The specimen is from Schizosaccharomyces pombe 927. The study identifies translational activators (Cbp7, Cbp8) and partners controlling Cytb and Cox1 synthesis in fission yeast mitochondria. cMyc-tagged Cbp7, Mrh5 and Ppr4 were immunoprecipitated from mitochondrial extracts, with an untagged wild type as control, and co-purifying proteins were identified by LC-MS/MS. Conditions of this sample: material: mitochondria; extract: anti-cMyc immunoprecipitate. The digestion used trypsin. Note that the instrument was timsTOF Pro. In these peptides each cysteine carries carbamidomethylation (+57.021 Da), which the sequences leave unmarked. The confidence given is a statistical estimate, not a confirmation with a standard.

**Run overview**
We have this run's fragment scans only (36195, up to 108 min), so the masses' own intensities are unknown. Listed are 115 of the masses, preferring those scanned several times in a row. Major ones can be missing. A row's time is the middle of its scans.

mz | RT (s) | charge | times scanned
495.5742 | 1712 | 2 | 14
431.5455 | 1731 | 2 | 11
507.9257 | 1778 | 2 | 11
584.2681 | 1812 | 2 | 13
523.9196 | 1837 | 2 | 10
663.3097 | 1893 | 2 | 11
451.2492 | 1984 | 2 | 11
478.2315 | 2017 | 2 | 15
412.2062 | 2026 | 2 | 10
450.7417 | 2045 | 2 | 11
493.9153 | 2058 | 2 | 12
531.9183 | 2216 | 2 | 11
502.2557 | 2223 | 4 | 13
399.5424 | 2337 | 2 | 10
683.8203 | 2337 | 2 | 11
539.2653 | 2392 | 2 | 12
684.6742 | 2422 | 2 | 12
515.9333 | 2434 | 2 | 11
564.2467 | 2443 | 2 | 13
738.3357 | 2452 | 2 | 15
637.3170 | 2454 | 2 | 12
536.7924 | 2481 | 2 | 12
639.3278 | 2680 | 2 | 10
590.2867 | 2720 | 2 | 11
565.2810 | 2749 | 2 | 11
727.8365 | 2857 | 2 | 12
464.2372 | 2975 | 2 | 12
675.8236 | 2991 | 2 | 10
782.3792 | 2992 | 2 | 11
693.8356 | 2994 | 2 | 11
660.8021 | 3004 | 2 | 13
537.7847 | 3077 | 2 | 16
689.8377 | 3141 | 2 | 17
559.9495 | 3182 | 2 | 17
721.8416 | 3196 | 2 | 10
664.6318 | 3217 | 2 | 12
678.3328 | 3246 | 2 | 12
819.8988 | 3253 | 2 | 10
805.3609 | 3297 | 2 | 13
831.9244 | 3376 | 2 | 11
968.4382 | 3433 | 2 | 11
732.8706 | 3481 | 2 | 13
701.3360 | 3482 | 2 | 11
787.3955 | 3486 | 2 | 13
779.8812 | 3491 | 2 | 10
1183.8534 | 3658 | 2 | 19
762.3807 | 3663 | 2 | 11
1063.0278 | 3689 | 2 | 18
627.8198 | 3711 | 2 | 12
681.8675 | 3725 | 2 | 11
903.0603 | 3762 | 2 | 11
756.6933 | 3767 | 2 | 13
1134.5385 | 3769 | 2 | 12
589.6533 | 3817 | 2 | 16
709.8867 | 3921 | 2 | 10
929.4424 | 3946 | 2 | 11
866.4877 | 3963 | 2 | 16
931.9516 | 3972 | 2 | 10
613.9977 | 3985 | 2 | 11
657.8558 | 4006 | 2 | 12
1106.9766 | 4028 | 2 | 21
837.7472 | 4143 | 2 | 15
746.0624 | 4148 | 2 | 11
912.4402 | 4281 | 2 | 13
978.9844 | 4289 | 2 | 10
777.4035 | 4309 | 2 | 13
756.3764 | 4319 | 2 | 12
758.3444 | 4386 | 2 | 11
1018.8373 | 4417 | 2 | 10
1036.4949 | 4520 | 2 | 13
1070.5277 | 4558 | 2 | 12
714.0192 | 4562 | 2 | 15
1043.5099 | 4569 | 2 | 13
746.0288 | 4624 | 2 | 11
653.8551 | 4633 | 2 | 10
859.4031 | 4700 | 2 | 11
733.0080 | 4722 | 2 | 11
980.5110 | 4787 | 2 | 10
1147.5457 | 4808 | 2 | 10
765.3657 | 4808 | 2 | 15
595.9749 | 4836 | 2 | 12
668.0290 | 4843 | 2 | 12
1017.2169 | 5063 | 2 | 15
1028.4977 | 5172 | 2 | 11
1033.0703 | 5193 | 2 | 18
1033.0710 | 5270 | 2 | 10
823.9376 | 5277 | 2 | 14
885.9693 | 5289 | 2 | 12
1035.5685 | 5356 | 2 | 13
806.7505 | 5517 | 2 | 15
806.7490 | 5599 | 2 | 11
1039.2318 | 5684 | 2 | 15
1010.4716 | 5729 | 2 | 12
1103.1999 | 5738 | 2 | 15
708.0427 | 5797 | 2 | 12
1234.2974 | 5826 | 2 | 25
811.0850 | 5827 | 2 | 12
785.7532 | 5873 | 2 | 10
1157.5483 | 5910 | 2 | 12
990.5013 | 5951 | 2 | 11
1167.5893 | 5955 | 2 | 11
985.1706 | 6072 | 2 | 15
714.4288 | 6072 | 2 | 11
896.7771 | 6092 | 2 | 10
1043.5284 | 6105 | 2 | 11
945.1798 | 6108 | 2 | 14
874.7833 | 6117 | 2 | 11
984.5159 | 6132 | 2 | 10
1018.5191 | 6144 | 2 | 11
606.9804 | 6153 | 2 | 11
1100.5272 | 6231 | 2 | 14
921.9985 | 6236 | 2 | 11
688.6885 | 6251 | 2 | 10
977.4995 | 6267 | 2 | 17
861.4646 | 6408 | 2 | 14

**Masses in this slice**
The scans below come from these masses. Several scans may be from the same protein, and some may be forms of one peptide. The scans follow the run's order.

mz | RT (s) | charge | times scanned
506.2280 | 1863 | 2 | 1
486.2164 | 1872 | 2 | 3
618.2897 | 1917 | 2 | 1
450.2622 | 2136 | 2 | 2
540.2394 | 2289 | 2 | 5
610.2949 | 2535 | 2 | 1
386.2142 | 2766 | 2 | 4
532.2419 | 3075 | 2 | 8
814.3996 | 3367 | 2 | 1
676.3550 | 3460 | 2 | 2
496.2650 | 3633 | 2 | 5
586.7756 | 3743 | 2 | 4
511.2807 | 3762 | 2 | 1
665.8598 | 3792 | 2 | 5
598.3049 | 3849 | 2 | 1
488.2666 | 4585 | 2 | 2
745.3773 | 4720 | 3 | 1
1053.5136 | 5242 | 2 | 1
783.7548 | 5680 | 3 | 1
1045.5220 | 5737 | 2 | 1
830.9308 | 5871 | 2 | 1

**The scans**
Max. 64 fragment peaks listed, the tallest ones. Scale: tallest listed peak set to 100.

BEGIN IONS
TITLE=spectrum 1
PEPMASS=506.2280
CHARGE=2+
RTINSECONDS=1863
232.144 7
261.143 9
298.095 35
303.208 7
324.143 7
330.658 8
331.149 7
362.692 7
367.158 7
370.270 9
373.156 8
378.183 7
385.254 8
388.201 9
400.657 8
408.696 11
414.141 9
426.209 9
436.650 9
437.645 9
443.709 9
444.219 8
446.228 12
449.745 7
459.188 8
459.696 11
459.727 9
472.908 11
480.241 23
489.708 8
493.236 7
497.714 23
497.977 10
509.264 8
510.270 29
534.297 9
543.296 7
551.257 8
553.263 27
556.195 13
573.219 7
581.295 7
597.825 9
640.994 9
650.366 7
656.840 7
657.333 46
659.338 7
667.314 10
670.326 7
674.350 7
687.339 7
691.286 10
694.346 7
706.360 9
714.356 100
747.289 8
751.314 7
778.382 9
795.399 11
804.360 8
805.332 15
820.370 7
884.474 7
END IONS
Putative peptide: CHGFAYTR
Probability: 0.99
Alternative assignments: none found
Labelled peaks: 714.356 -> y6, 657.333 -> y5, 298.095 -> b2, 510.270 -> y4, 497.714 -> p-NH3(2+), 426.209 -> y7(2+), 573.219 -> b5, 493.236 -> y4-NH3

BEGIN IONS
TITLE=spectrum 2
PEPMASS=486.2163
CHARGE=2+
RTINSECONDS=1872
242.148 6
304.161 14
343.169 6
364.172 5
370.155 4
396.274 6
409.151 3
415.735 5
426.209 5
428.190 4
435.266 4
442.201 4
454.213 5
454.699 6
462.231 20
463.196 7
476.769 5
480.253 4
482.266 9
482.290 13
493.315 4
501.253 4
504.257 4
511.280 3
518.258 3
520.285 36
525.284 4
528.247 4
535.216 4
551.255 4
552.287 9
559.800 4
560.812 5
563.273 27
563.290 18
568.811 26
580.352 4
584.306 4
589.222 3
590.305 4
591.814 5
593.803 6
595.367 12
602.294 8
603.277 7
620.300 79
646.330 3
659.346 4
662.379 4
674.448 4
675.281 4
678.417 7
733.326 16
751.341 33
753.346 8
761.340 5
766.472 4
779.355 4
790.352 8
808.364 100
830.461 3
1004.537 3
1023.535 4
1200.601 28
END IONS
Putative peptide: YGMGTSAER
Probability: 0.99
Alternative assignments: none found
Labelled peaks: 808.364 -> y8, 620.300 -> y6, 751.341 -> y7, 563.273 -> y5, 462.231 -> y4, 733.326 -> y7-H2O, 304.161 -> y2, 602.294 -> y6-H2O, 790.352 -> y8-H2O, 603.277 -> y6-NH3, 409.151 -> b4

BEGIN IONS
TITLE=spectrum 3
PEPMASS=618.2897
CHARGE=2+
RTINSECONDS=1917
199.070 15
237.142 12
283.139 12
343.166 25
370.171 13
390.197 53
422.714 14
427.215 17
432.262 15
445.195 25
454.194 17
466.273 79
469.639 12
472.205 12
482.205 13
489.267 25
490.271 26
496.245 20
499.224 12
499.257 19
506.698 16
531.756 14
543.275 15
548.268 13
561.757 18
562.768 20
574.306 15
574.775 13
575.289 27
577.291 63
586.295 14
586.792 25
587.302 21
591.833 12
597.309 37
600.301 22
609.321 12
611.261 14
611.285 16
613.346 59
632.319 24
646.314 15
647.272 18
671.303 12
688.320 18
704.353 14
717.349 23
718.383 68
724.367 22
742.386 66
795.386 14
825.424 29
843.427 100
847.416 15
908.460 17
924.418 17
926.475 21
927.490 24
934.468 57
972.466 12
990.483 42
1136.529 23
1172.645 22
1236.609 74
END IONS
Putative peptide: SSAM(+15.99)TEFYKR
Probability: 0.99
Alternative assignments: none found
Labelled peaks: 843.427 -> y6, 466.273 -> y3, 742.386 -> y5, 613.346 -> y4, 990.483 -> y7, 825.424 -> y6-H2O, 724.367 -> y5-H2O, 926.475 -> y7-CH4SO, 574.775 -> y9(2+), 972.466 -> y7-H2O

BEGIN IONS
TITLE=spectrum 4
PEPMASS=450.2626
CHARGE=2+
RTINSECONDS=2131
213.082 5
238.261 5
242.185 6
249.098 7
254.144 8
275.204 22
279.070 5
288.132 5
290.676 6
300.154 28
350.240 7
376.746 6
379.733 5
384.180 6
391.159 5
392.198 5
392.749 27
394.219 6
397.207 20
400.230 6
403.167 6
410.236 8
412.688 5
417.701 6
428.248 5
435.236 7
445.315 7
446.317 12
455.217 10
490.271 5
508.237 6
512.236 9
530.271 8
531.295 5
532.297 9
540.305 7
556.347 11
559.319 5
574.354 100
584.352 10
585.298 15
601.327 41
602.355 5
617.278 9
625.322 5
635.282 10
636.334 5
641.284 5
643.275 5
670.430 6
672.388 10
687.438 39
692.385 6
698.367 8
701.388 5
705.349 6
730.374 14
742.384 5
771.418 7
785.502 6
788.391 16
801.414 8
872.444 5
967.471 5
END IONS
Putative peptide: DPIEGLKK
Probability: 0.99
Alternative assignments: none found
Labelled peaks: 574.354 -> y5, 687.438 -> y6, 392.749 -> y7(2+), 275.204 -> y2, 556.347 -> y5-H2O, 455.217 -> b4, 512.236 -> b5, 445.315 -> y4, 428.248 -> EGLK internal, 625.322 -> b6
Likely interfering peptide: VAEPLESR, 2+, precursor 450.74. Ions: 300.154 -> b3, 397.207 -> b4, 601.327 -> y5, 730.374 -> y6, 801.414 -> y7

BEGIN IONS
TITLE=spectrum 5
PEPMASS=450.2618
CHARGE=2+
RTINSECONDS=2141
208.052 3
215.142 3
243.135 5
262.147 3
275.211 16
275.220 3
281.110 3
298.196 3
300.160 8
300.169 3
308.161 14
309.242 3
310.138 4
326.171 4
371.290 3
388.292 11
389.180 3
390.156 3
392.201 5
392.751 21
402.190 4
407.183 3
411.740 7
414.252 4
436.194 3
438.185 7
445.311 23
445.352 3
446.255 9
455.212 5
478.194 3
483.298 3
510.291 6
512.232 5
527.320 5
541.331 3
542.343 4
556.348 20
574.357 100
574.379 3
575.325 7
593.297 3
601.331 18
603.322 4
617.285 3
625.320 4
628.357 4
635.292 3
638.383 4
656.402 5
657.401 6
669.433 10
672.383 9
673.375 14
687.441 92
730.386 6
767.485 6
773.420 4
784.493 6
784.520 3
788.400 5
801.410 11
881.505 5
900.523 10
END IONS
Same precursor as scan 4 and at about the same time. Recurring here: scan 4's b4, b5, b6, y2, y4, y5, y6 and y7(2+).
Putative peptide: DPIEGLKK
Probability: 0.99
Alternative assignments: none found
Labelled peaks: 574.357 -> y5, 687.441 -> y6, 445.311 -> y4, 392.751 -> y7(2+), 556.348 -> y5-H2O, 275.211 -> y2, 308.161 -> b3-H2O, 388.292 -> y3, 669.433 -> y6-H2O, 784.493 -> y7, 510.291 -> PIEGL internal, 455.212 -> b4, 243.135 -> IE internal, 512.232 -> b5, 326.171 -> b3, 638.383 -> PIEGLK internal, 625.320 -> b6

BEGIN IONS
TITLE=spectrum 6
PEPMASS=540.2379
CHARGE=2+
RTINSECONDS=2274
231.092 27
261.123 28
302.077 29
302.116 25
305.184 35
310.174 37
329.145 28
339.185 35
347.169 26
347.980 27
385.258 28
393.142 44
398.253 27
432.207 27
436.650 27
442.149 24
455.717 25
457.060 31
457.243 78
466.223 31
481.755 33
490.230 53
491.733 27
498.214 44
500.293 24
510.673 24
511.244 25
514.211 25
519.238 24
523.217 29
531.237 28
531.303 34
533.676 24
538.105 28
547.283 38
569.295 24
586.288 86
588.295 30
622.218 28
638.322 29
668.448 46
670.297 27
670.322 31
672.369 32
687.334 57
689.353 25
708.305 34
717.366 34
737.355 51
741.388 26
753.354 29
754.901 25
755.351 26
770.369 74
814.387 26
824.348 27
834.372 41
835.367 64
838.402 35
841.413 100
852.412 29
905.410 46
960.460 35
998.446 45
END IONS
Against scan 3, the neutral mass is about 156.10 Da lighter. Shifted by that mass: scan 3's y3 to 310.174 (y2 here), y4 to 457.243 (y3 here), y5 to 586.288 (y4 here), y6 to 687.334 (y5 here), y7 to 834.372 (y6 here).
Putative peptide: SSAM(+15.99)TEFYK
Probability: 0.99
Alternative assignments: none found
Labelled peaks: 841.413 -> y7-CH4SO, 586.288 -> y4, 457.243 -> y3, 770.369 -> y6-CH4SO, 687.334 -> y5, 905.410 -> y7, 393.142 -> b4, 834.372 -> y6, 310.174 -> y2, 531.237 -> p-H2O(2+), 329.145 -> b4-CH4SO, 670.297 -> y5-NH3

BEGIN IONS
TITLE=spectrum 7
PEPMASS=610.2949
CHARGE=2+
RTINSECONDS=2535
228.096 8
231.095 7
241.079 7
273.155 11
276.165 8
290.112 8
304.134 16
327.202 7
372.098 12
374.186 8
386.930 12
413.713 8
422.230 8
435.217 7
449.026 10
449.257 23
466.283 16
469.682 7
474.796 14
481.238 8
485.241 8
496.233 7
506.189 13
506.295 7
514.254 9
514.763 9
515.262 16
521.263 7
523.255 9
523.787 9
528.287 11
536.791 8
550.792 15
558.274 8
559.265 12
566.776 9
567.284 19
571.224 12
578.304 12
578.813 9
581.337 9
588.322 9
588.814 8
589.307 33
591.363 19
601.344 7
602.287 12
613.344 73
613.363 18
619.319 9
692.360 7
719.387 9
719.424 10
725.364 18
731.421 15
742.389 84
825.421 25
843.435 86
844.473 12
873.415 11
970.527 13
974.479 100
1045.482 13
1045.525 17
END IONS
Compared with scan 3, the neutral mass is about 15.99 Da lighter. The peaks in common include scan 3's y3, y4, y5 and y6. Shifted by that mass, divided by the ion's charge: that scan's y7 to 974.479, y9(2+) to 566.776.
Putative peptide: SSAMTEFYKR
Probability: 0.99
Alternative assignments: none found
Labelled peaks: 974.479 -> y7, 843.435 -> y6, 742.389 -> y5, 613.344 -> y4, 825.421 -> y6-H2O, 449.257 -> y3-NH3, 725.364 -> y5-NH3, 1045.525 -> y8, 466.283 -> y3, 304.134 -> AMT internal, 1045.482 -> b9, 523.255 -> y8(2+), 514.254 -> y8-H2O(2+), 566.776 -> y9(2+), 228.096 -> b3-H2O, 413.713 -> y6-NH3(2+), 422.230 -> y6(2+), 558.274 -> y9-NH3(2+)

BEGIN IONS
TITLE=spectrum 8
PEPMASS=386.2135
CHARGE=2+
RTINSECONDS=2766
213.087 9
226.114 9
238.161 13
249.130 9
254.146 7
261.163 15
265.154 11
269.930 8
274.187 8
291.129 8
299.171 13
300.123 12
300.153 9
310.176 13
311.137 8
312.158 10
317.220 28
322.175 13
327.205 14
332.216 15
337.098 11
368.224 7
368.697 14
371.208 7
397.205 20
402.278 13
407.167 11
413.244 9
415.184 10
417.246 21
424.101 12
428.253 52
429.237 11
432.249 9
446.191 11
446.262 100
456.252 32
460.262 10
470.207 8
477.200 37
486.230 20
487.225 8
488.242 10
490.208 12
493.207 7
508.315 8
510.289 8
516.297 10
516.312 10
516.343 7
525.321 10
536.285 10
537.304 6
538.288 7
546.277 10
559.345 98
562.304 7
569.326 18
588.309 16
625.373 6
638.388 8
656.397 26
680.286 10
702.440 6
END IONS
Against scan 5, this peptide measures about 128.10 Da lighter. Shifted by that mass: scan 5's y4 to 317.220 (y3 here), y5 to 446.262 (y4 here), y6 to 559.345 (y5 here), y7 to 656.397 (y6 here).
Putative peptide: DPIEGLK
Probability: 0.95
Alternative assignments: none found
Labelled peaks: 446.262 -> y4, 559.345 -> y5, 428.253 -> y4-H2O, 317.220 -> y3, 656.397 -> y6, 429.237 -> y4-NH3, 213.087 -> b2, 638.388 -> y6-H2O, 510.289 -> PIEGL internal

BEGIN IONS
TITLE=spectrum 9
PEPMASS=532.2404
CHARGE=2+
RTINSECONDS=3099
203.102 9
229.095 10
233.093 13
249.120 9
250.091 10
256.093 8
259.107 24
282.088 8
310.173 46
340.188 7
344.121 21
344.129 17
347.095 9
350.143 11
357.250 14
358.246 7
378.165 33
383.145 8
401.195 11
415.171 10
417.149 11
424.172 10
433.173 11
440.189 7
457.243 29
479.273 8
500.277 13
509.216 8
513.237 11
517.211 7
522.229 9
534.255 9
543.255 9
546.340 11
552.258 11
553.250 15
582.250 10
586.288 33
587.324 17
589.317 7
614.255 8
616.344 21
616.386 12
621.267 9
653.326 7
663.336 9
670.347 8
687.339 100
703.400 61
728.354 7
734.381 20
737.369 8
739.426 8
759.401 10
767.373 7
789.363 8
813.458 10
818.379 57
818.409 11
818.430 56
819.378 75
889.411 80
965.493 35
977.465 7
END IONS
Against scan 6, the neutral mass is about 15.99 Da lighter. Shared peaks include scan 6's y2, y3, y4 and y5. Moved by the same mass: scan 6's y6 to 818.379, y7 to 889.411.
Putative peptide: SSAMTEFYK
Probability: 0.99
Alternative assignments: none found
Labelled peaks: 687.339 -> y5, 889.411 -> y7, 818.379 -> y6, 310.173 -> y2, 378.165 -> TEF internal, 586.288 -> y4, 457.243 -> y3, 433.173 -> AMTE internal

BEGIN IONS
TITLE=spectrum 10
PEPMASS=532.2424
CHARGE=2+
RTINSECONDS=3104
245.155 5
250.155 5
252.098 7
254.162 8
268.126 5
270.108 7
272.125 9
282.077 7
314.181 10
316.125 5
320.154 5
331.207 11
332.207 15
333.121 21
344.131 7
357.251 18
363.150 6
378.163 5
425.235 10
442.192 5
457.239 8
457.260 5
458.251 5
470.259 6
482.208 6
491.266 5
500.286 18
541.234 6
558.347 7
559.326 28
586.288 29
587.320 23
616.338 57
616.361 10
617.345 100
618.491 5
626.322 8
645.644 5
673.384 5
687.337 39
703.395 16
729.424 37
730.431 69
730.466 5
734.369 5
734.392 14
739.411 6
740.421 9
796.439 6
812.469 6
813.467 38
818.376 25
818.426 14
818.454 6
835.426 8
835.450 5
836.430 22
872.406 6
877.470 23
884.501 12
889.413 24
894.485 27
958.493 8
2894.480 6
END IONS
Same precursor as scan 9 and at about the same time. Recurring here: that scan's y4, y5, y6 and y7.
Putative peptide: SSAMTEFYK
Probability: 0.90
Alternative assignments: none found
Labelled peaks: 687.337 -> y5, 586.288 -> y4, 818.376 -> y6, 889.413 -> y7

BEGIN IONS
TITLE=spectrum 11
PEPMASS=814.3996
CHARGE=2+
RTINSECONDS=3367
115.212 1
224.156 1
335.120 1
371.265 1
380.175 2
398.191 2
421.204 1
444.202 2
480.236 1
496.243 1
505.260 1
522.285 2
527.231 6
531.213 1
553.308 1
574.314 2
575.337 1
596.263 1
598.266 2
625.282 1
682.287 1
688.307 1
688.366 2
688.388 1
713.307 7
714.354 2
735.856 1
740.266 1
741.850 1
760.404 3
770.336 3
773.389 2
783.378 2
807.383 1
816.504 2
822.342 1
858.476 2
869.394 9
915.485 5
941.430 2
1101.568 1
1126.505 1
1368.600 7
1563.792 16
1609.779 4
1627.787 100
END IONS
Putative peptide: HIM(+15.99)EWGVANANELK
Probability: 0.99
Alternative assignments: none found
Labelled peaks: 1627.787 -> p, 869.394 -> b7, 1368.600 -> b12, 713.307 -> b5, 527.231 -> b4, 915.485 -> y9, 770.336 -> b6, 398.191 -> b3, 380.175 -> b3-H2O, 858.476 -> y8, 688.366 -> y6, 574.314 -> y5, 1101.568 -> y10

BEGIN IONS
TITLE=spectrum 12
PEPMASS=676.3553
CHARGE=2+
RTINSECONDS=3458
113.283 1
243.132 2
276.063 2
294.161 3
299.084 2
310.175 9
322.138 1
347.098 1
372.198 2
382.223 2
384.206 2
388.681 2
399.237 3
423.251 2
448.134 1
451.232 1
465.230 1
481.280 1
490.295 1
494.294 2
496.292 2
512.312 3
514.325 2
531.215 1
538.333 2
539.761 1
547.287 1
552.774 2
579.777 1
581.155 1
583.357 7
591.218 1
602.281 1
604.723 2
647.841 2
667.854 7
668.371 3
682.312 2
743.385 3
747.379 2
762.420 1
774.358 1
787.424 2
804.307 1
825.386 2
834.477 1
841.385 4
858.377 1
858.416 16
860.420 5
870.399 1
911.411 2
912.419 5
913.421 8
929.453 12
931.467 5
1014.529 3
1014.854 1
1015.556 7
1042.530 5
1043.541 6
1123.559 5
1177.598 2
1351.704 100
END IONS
Putative peptide: RLELACDALYK
Probability: 0.99
Alternative assignments: none found
Labelled peaks: 1351.704 -> p, 858.416 -> b7, 929.453 -> b8, 310.175 -> y2, 583.357 -> b5, 667.854 -> p-NH3(2+), 1043.541 -> b9 iso1, 1042.530 -> b9, 912.419 -> b8-NH3, 841.385 -> b7-NH3, 512.312 -> b4, 399.237 -> b3, 743.385 -> b6, 372.198 -> b6(2+), 1177.598 -> y10-H2O, 494.294 -> y4, 465.230 -> b8(2+)

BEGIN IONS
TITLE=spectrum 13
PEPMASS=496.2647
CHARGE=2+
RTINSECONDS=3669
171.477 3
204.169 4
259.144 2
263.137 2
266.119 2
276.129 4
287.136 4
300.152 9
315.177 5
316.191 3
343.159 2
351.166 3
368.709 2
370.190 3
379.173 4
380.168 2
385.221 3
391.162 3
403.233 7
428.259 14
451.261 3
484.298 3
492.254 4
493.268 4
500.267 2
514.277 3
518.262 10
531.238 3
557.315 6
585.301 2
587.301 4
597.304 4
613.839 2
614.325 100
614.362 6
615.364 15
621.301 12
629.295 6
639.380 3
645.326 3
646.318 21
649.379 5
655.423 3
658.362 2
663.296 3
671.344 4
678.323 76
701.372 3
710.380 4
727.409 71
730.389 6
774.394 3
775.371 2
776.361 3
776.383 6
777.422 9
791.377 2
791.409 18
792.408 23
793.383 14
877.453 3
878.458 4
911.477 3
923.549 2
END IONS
Putative peptide: SIIGELM(+15.99)GR
Probability: 0.99
Alternative assignments: none found
Labelled peaks: 614.325 -> y6-CH4SO, 678.323 -> y6, 727.409 -> y7-CH4SO, 791.409 -> y7, 428.259 -> y4-CH4SO, 621.301 -> y5, 300.152 -> IGE internal, 315.177 -> y3-CH4SO, 492.254 -> y4, 379.173 -> y3, 774.394 -> y7-NH3, 500.267 -> b5

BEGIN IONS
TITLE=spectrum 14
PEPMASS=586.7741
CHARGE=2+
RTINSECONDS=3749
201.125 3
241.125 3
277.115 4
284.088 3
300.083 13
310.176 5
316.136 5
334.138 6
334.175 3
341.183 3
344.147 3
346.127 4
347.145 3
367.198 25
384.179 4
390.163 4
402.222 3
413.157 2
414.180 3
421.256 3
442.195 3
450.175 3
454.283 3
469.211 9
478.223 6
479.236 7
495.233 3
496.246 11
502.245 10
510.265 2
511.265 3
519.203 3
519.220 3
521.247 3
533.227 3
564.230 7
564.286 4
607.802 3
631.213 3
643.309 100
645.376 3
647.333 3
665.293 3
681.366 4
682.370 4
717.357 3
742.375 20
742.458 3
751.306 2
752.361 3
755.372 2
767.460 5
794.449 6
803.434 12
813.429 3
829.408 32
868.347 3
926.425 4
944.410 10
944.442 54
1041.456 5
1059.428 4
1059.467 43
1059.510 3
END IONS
Putative peptide: LDDSVFEGYK
Probability: 0.99
Alternative assignments: none found
Labelled peaks: 643.309 -> y5, 944.442 -> y8, 1059.467 -> y9, 829.408 -> y7, 367.198 -> y3, 742.375 -> y6, 496.246 -> y4, 334.138 -> FEG internal, 478.223 -> y4-H2O, 1041.456 -> y9-H2O, 310.176 -> y2, 926.425 -> y8-H2O, 201.125 -> a2, 334.175 -> SVF internal, 344.147 -> b3

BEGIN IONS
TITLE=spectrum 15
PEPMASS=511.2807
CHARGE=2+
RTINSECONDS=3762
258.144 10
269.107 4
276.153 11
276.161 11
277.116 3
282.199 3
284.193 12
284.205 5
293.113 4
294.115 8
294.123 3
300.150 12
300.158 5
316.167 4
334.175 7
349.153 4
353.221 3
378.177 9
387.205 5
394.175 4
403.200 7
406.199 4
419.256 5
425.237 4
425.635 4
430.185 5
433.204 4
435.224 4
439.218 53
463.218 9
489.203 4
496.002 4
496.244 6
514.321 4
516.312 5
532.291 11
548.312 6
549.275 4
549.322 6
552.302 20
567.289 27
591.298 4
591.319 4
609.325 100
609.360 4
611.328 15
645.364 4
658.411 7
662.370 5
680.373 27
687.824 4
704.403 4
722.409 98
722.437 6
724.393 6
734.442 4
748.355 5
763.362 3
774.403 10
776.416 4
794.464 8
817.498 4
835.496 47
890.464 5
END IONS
Putative peptide: GELLGLYEK
Probability: 0.99
Alternative assignments: none found
Labelled peaks: 609.325 -> y5, 722.409 -> y6, 439.218 -> y3, 835.496 -> y7, 552.302 -> y4, 276.153 -> y2, 258.144 -> y2-H2O, 463.218 -> GLYE internal, 334.175 -> GLY internal, 300.158 -> b3, 406.199 -> LYE internal, 704.403 -> y6-H2O, 293.113 -> YE internal, 591.319 -> y5-H2O

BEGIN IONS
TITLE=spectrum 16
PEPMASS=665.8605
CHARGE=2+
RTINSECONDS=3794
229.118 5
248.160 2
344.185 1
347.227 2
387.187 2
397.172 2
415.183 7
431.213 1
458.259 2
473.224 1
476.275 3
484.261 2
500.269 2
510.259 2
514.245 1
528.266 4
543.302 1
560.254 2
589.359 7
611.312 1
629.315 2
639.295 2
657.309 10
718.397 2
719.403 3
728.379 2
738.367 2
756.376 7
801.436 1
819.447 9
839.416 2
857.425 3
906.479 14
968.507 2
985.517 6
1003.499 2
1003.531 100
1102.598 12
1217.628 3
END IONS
Putative peptide: IDVPSTEIEVTK
Probability: 0.99
Alternative assignments: none found
Labelled peaks: 1003.531 -> y9, 906.479 -> y8, 1102.598 -> y10, 657.309 -> PSTEIE internal, 819.447 -> y7, 415.183 -> PSTE internal, 589.359 -> y5, 985.517 -> y9-H2O, 229.118 -> b2, 528.266 -> PSTEI internal, 476.275 -> y4, 1217.628 -> y11, 718.397 -> y6, 347.227 -> y3, 248.160 -> y2, 458.259 -> y4-H2O, 431.213 -> STEI internal, 801.436 -> y7-H2O, 473.224 -> TEIE internal

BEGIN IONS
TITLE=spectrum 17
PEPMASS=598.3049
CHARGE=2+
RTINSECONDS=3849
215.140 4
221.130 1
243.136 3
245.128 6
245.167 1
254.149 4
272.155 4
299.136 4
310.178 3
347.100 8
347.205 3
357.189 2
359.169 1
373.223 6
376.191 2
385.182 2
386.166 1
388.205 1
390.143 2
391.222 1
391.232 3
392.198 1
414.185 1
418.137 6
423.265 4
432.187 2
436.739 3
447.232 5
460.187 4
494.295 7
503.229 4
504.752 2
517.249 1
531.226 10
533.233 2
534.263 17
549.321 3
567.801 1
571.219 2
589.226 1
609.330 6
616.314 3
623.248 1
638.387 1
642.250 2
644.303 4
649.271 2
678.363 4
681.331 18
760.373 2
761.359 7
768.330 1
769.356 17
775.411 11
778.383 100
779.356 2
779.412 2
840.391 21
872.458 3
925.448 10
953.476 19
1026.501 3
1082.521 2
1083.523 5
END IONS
Against scan 12, the neutral mass is about 156.10 Da lighter. Shared peaks include scan 12's y2 and y4. Moved by the same mass: that scan's b3 to 243.136 (b2 here).
Putative peptide: LELACDALYK
Probability: 0.99
Alternative assignments: none found
Labelled peaks: 840.391 -> y7, 953.476 -> y8, 769.356 -> y6, 347.100 -> ACD internal, 494.295 -> y4, 418.137 -> ACDA internal, 609.330 -> y5, 423.265 -> y3, 460.187 -> LACD internal, 215.140 -> a2, 310.178 -> y2, 243.136 -> b2, 1082.521 -> y9, 385.182 -> y6(2+)
Likely interfering peptide: IGTFPFSANSR, 2+, precursor 598.80. Ions: 447.232 -> y4, 534.263 -> y5, 681.331 -> y6, 778.383 -> y7, 925.448 -> y8, 1026.501 -> y9, 1083.523 -> y10

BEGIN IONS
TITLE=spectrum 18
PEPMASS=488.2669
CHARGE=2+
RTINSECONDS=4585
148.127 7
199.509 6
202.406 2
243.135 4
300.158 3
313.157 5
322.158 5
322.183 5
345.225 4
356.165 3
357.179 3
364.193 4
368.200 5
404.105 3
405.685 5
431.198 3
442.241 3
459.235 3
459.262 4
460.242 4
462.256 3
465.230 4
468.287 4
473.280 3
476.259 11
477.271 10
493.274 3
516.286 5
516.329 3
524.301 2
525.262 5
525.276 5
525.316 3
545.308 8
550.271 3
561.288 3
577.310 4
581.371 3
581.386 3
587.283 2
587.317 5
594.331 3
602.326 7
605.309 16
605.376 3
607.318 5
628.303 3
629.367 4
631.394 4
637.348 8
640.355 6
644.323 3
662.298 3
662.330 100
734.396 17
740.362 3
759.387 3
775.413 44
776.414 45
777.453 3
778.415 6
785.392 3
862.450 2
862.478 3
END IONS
Relative to scan 13, this peptide measures about 16.00 Da lighter. Shifted by that mass: that scan's y4 to 476.259, y5 to 605.309, y6 to 662.330, y7 to 775.413.
Putative peptide: SIIGELMGR
Probability: 0.95
Alternative assignments: none found
Labelled peaks: 662.330 -> y6, 775.413 -> y7, 605.309 -> y5, 476.259 -> y4, 459.235 -> y4-NH3, 300.158 -> IGE internal, 431.198 -> GELM internal, 644.323 -> y6-H2O

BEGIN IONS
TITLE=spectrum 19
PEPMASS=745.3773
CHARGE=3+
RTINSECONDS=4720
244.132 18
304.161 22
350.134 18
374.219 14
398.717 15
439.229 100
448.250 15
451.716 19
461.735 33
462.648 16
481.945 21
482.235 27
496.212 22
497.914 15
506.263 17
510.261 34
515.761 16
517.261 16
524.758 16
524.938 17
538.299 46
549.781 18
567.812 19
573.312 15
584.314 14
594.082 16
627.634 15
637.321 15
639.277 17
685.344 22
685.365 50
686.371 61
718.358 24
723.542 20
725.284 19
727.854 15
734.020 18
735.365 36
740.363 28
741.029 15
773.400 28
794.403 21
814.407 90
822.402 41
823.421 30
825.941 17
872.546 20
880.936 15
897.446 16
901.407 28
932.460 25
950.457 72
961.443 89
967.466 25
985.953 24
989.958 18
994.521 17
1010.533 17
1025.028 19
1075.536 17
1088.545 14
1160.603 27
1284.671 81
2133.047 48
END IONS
Putative peptide: KYTVENSQPLLM(+15.99)EFVTYR
Probability: 0.99
Alternative assignments: none found
Labelled peaks: 439.229 -> y3, 814.407 -> y6, 961.443 -> y7, 1284.671 -> y10, 950.457 -> b8, 685.365 -> y5, 538.299 -> y4, 822.402 -> b7, 735.365 -> b6, 1160.603 -> b10, 794.403 -> a7, 1010.533 -> y8-CH4SO, 897.446 -> y7-CH4SO

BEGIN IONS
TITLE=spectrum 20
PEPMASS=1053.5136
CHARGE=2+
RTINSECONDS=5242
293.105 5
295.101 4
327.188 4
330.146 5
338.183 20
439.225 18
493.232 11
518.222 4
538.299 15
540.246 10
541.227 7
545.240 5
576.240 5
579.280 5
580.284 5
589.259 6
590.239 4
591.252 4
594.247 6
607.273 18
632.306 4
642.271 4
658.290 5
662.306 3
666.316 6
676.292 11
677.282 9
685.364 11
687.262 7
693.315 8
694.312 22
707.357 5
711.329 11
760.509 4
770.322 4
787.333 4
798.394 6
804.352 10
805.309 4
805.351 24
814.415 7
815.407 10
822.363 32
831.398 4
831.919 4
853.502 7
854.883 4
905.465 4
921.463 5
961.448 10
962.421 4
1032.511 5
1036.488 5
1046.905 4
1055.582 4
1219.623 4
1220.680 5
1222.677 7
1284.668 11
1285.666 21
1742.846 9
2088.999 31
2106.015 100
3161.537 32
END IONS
Relative to scan 19, this peptide measures about 128.10 Da lighter. Recurring here: scan 19's y3, y4, y5, y6, y7 and y10. Moved by the same mass: scan 19's b6 to 607.273 (b5 here), b7 to 694.312 (b6 here), b8 to 822.363 (b7 here), b10 to 1032.511 (b9 here).
Putative peptide: YTVENSQPLLM(+15.99)EFVTYR
Probability: 0.99
Alternative assignments: none found
Labelled peaks: 2106.015 -> p, 822.363 -> b7, 694.312 -> b6, 338.183 -> y2, 607.273 -> b5, 439.225 -> y3, 538.299 -> y4, 676.292 -> b6-H2O, 1284.668 -> y10, 493.232 -> b4, 685.364 -> y5, 961.448 -> y7, 804.352 -> b7-H2O, 1742.846 -> y14, 677.282 -> b6-NH3, 814.415 -> y6, 589.259 -> b5-H2O, 798.394 -> y13-H2O(2+), 1032.511 -> b9, 579.280 -> a5, 921.463 -> y15(2+)

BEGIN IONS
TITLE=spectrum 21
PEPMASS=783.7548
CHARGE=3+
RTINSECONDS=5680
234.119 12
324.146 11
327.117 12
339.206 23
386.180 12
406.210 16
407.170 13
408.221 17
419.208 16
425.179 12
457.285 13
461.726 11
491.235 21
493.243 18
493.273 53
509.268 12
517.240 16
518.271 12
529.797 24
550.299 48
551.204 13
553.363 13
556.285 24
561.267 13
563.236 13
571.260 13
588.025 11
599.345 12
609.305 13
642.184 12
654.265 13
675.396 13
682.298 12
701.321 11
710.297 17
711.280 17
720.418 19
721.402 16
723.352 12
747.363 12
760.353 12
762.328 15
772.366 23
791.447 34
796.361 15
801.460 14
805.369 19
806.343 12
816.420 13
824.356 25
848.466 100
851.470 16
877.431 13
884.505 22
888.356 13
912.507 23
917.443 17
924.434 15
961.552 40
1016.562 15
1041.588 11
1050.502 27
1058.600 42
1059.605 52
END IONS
Putative peptide: NFYGGNGIVGAQIPLGAGIGFAQK
Probability: 0.90
Alternative assignments: none found
Labelled peaks: 848.466 -> y9, 493.273 -> y4, 1059.605 -> y11 iso1, 550.299 -> y5, 1058.600 -> y11, 961.552 -> y10, 791.447 -> y8, 1050.502 -> b11, 529.797 -> y11(2+), 720.418 -> y7, 805.369 -> b8-H2O, 710.297 -> b7, 407.170 -> b3-H2O, 425.179 -> b3, 682.298 -> a7, 806.343 -> b8-NH3, 1041.588 -> y11-NH3

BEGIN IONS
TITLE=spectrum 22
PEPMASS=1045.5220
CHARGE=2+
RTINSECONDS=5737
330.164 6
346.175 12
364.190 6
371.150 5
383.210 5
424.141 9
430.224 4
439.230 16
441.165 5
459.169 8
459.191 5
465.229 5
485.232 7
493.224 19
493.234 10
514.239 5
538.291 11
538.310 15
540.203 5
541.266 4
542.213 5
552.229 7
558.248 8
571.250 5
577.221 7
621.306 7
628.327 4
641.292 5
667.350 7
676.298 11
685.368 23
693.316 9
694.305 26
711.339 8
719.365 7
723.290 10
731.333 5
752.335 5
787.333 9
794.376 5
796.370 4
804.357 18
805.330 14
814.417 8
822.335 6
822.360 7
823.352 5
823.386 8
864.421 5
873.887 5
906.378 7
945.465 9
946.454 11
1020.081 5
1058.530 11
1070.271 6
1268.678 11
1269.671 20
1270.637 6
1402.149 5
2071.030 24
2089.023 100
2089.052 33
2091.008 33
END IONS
Compared with scan 20, this peptide measures about 15.98 Da lighter. The peaks in common include scan 20's b4, b6, b7, y3, y4, y5 and y6. Moved by the same mass: scan 20's y7 to 945.465, y10 to 1268.678.
Putative peptide: YTVENSQPLLMEFVTYR
Probability: 0.99
Alternative assignments: none found
Labelled peaks: 694.305 -> b6, 685.368 -> y5, 804.357 -> b7-H2O, 439.230 -> y3, 805.330 -> b7-NH3, 346.175 -> b3-H2O, 538.291 -> y4, 1268.678 -> y10, 1058.530 -> y8, 676.298 -> b6-H2O, 493.234 -> b4, 945.465 -> y7, 814.417 -> y6, 822.360 -> b7, 667.350 -> y5-H2O, 330.164 -> TVE internal, 364.190 -> b3

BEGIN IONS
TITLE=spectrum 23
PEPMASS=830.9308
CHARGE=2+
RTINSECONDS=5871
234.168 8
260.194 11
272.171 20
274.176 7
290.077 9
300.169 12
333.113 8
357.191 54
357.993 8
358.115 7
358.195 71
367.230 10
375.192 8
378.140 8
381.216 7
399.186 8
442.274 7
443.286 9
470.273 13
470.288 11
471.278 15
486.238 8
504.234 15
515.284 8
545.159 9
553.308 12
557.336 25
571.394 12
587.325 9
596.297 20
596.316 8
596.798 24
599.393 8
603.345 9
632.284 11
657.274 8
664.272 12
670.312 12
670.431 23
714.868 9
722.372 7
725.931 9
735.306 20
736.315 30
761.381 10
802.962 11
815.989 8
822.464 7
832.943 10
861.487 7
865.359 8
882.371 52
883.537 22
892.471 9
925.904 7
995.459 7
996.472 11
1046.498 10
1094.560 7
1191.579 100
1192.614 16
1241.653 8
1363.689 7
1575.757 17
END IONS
Putative peptide: LWGLPVIFACENNK
Probability: 0.99
Alternative assignments: none found
Labelled peaks: 1191.579 -> y10, 357.191 -> b3, 882.371 -> y7, 596.798 -> y10(2+) iso1, 272.171 -> a2, 735.306 -> y6, 596.297 -> y10(2+), 504.234 -> y4, 470.273 -> b4, 664.272 -> y5, 300.169 -> b2, 367.230 -> GLPV internal, 375.192 -> y3, 865.359 -> y7-NH3, 486.238 -> y4-H2O, 995.459 -> y8

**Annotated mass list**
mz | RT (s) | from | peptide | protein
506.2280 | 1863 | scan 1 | CHGFAYTR | pda1
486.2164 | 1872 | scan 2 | YGMGTSAER | pda1
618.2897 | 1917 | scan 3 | SSAM(+15.99)TEFYKR | pda1
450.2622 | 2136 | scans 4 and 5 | DPIEGLKK | pda1
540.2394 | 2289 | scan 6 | SSAM(+15.99)TEFYK | pda1
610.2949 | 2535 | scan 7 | SSAMTEFYKR | pda1
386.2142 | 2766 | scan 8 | DPIEGLK | pda1
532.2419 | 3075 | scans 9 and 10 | SSAMTEFYK | pda1
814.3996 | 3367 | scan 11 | HIM(+15.99)EWGVANANELK | pda1
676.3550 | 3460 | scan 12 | RLELACDALYK | pda1
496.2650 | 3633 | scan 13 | SIIGELM(+15.99)GR | pda1
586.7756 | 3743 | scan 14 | LDDSVFEGYK | pda1
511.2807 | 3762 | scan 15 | GELLGLYEK | pda1
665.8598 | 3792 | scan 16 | IDVPSTEIEVTK | pda1
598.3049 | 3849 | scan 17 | LELACDALYK | pda1
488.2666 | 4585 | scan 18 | SIIGELMGR | pda1
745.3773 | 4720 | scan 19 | KYTVENSQPLLM(+15.99)EFVTYR | pda1
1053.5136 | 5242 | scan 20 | YTVENSQPLLM(+15.99)EFVTYR | pda1
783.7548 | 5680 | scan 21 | NFYGGNGIVGAQIPLGAGIGFAQK | pda1
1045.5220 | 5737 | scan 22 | YTVENSQPLLMEFVTYR | pda1
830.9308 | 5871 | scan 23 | LWGLPVIFACENNK | pda1

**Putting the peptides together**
- Scans 1, 2, 3, 4, 5, 6, 7, 8, 9, 10, 11, 12, 13, 14, 15, 16, 17, 18, 19, 20, 21, 22 and 23: 17 peptides of Pyruvate dehydrogenase E1 component subunit alpha, mitochondrial (pda1, Q10489). These scans cover residues 54-84, 90-100, 137-144, 150-158, 176-199, 230-262, 288-305 and 332-353 of its 409 residues.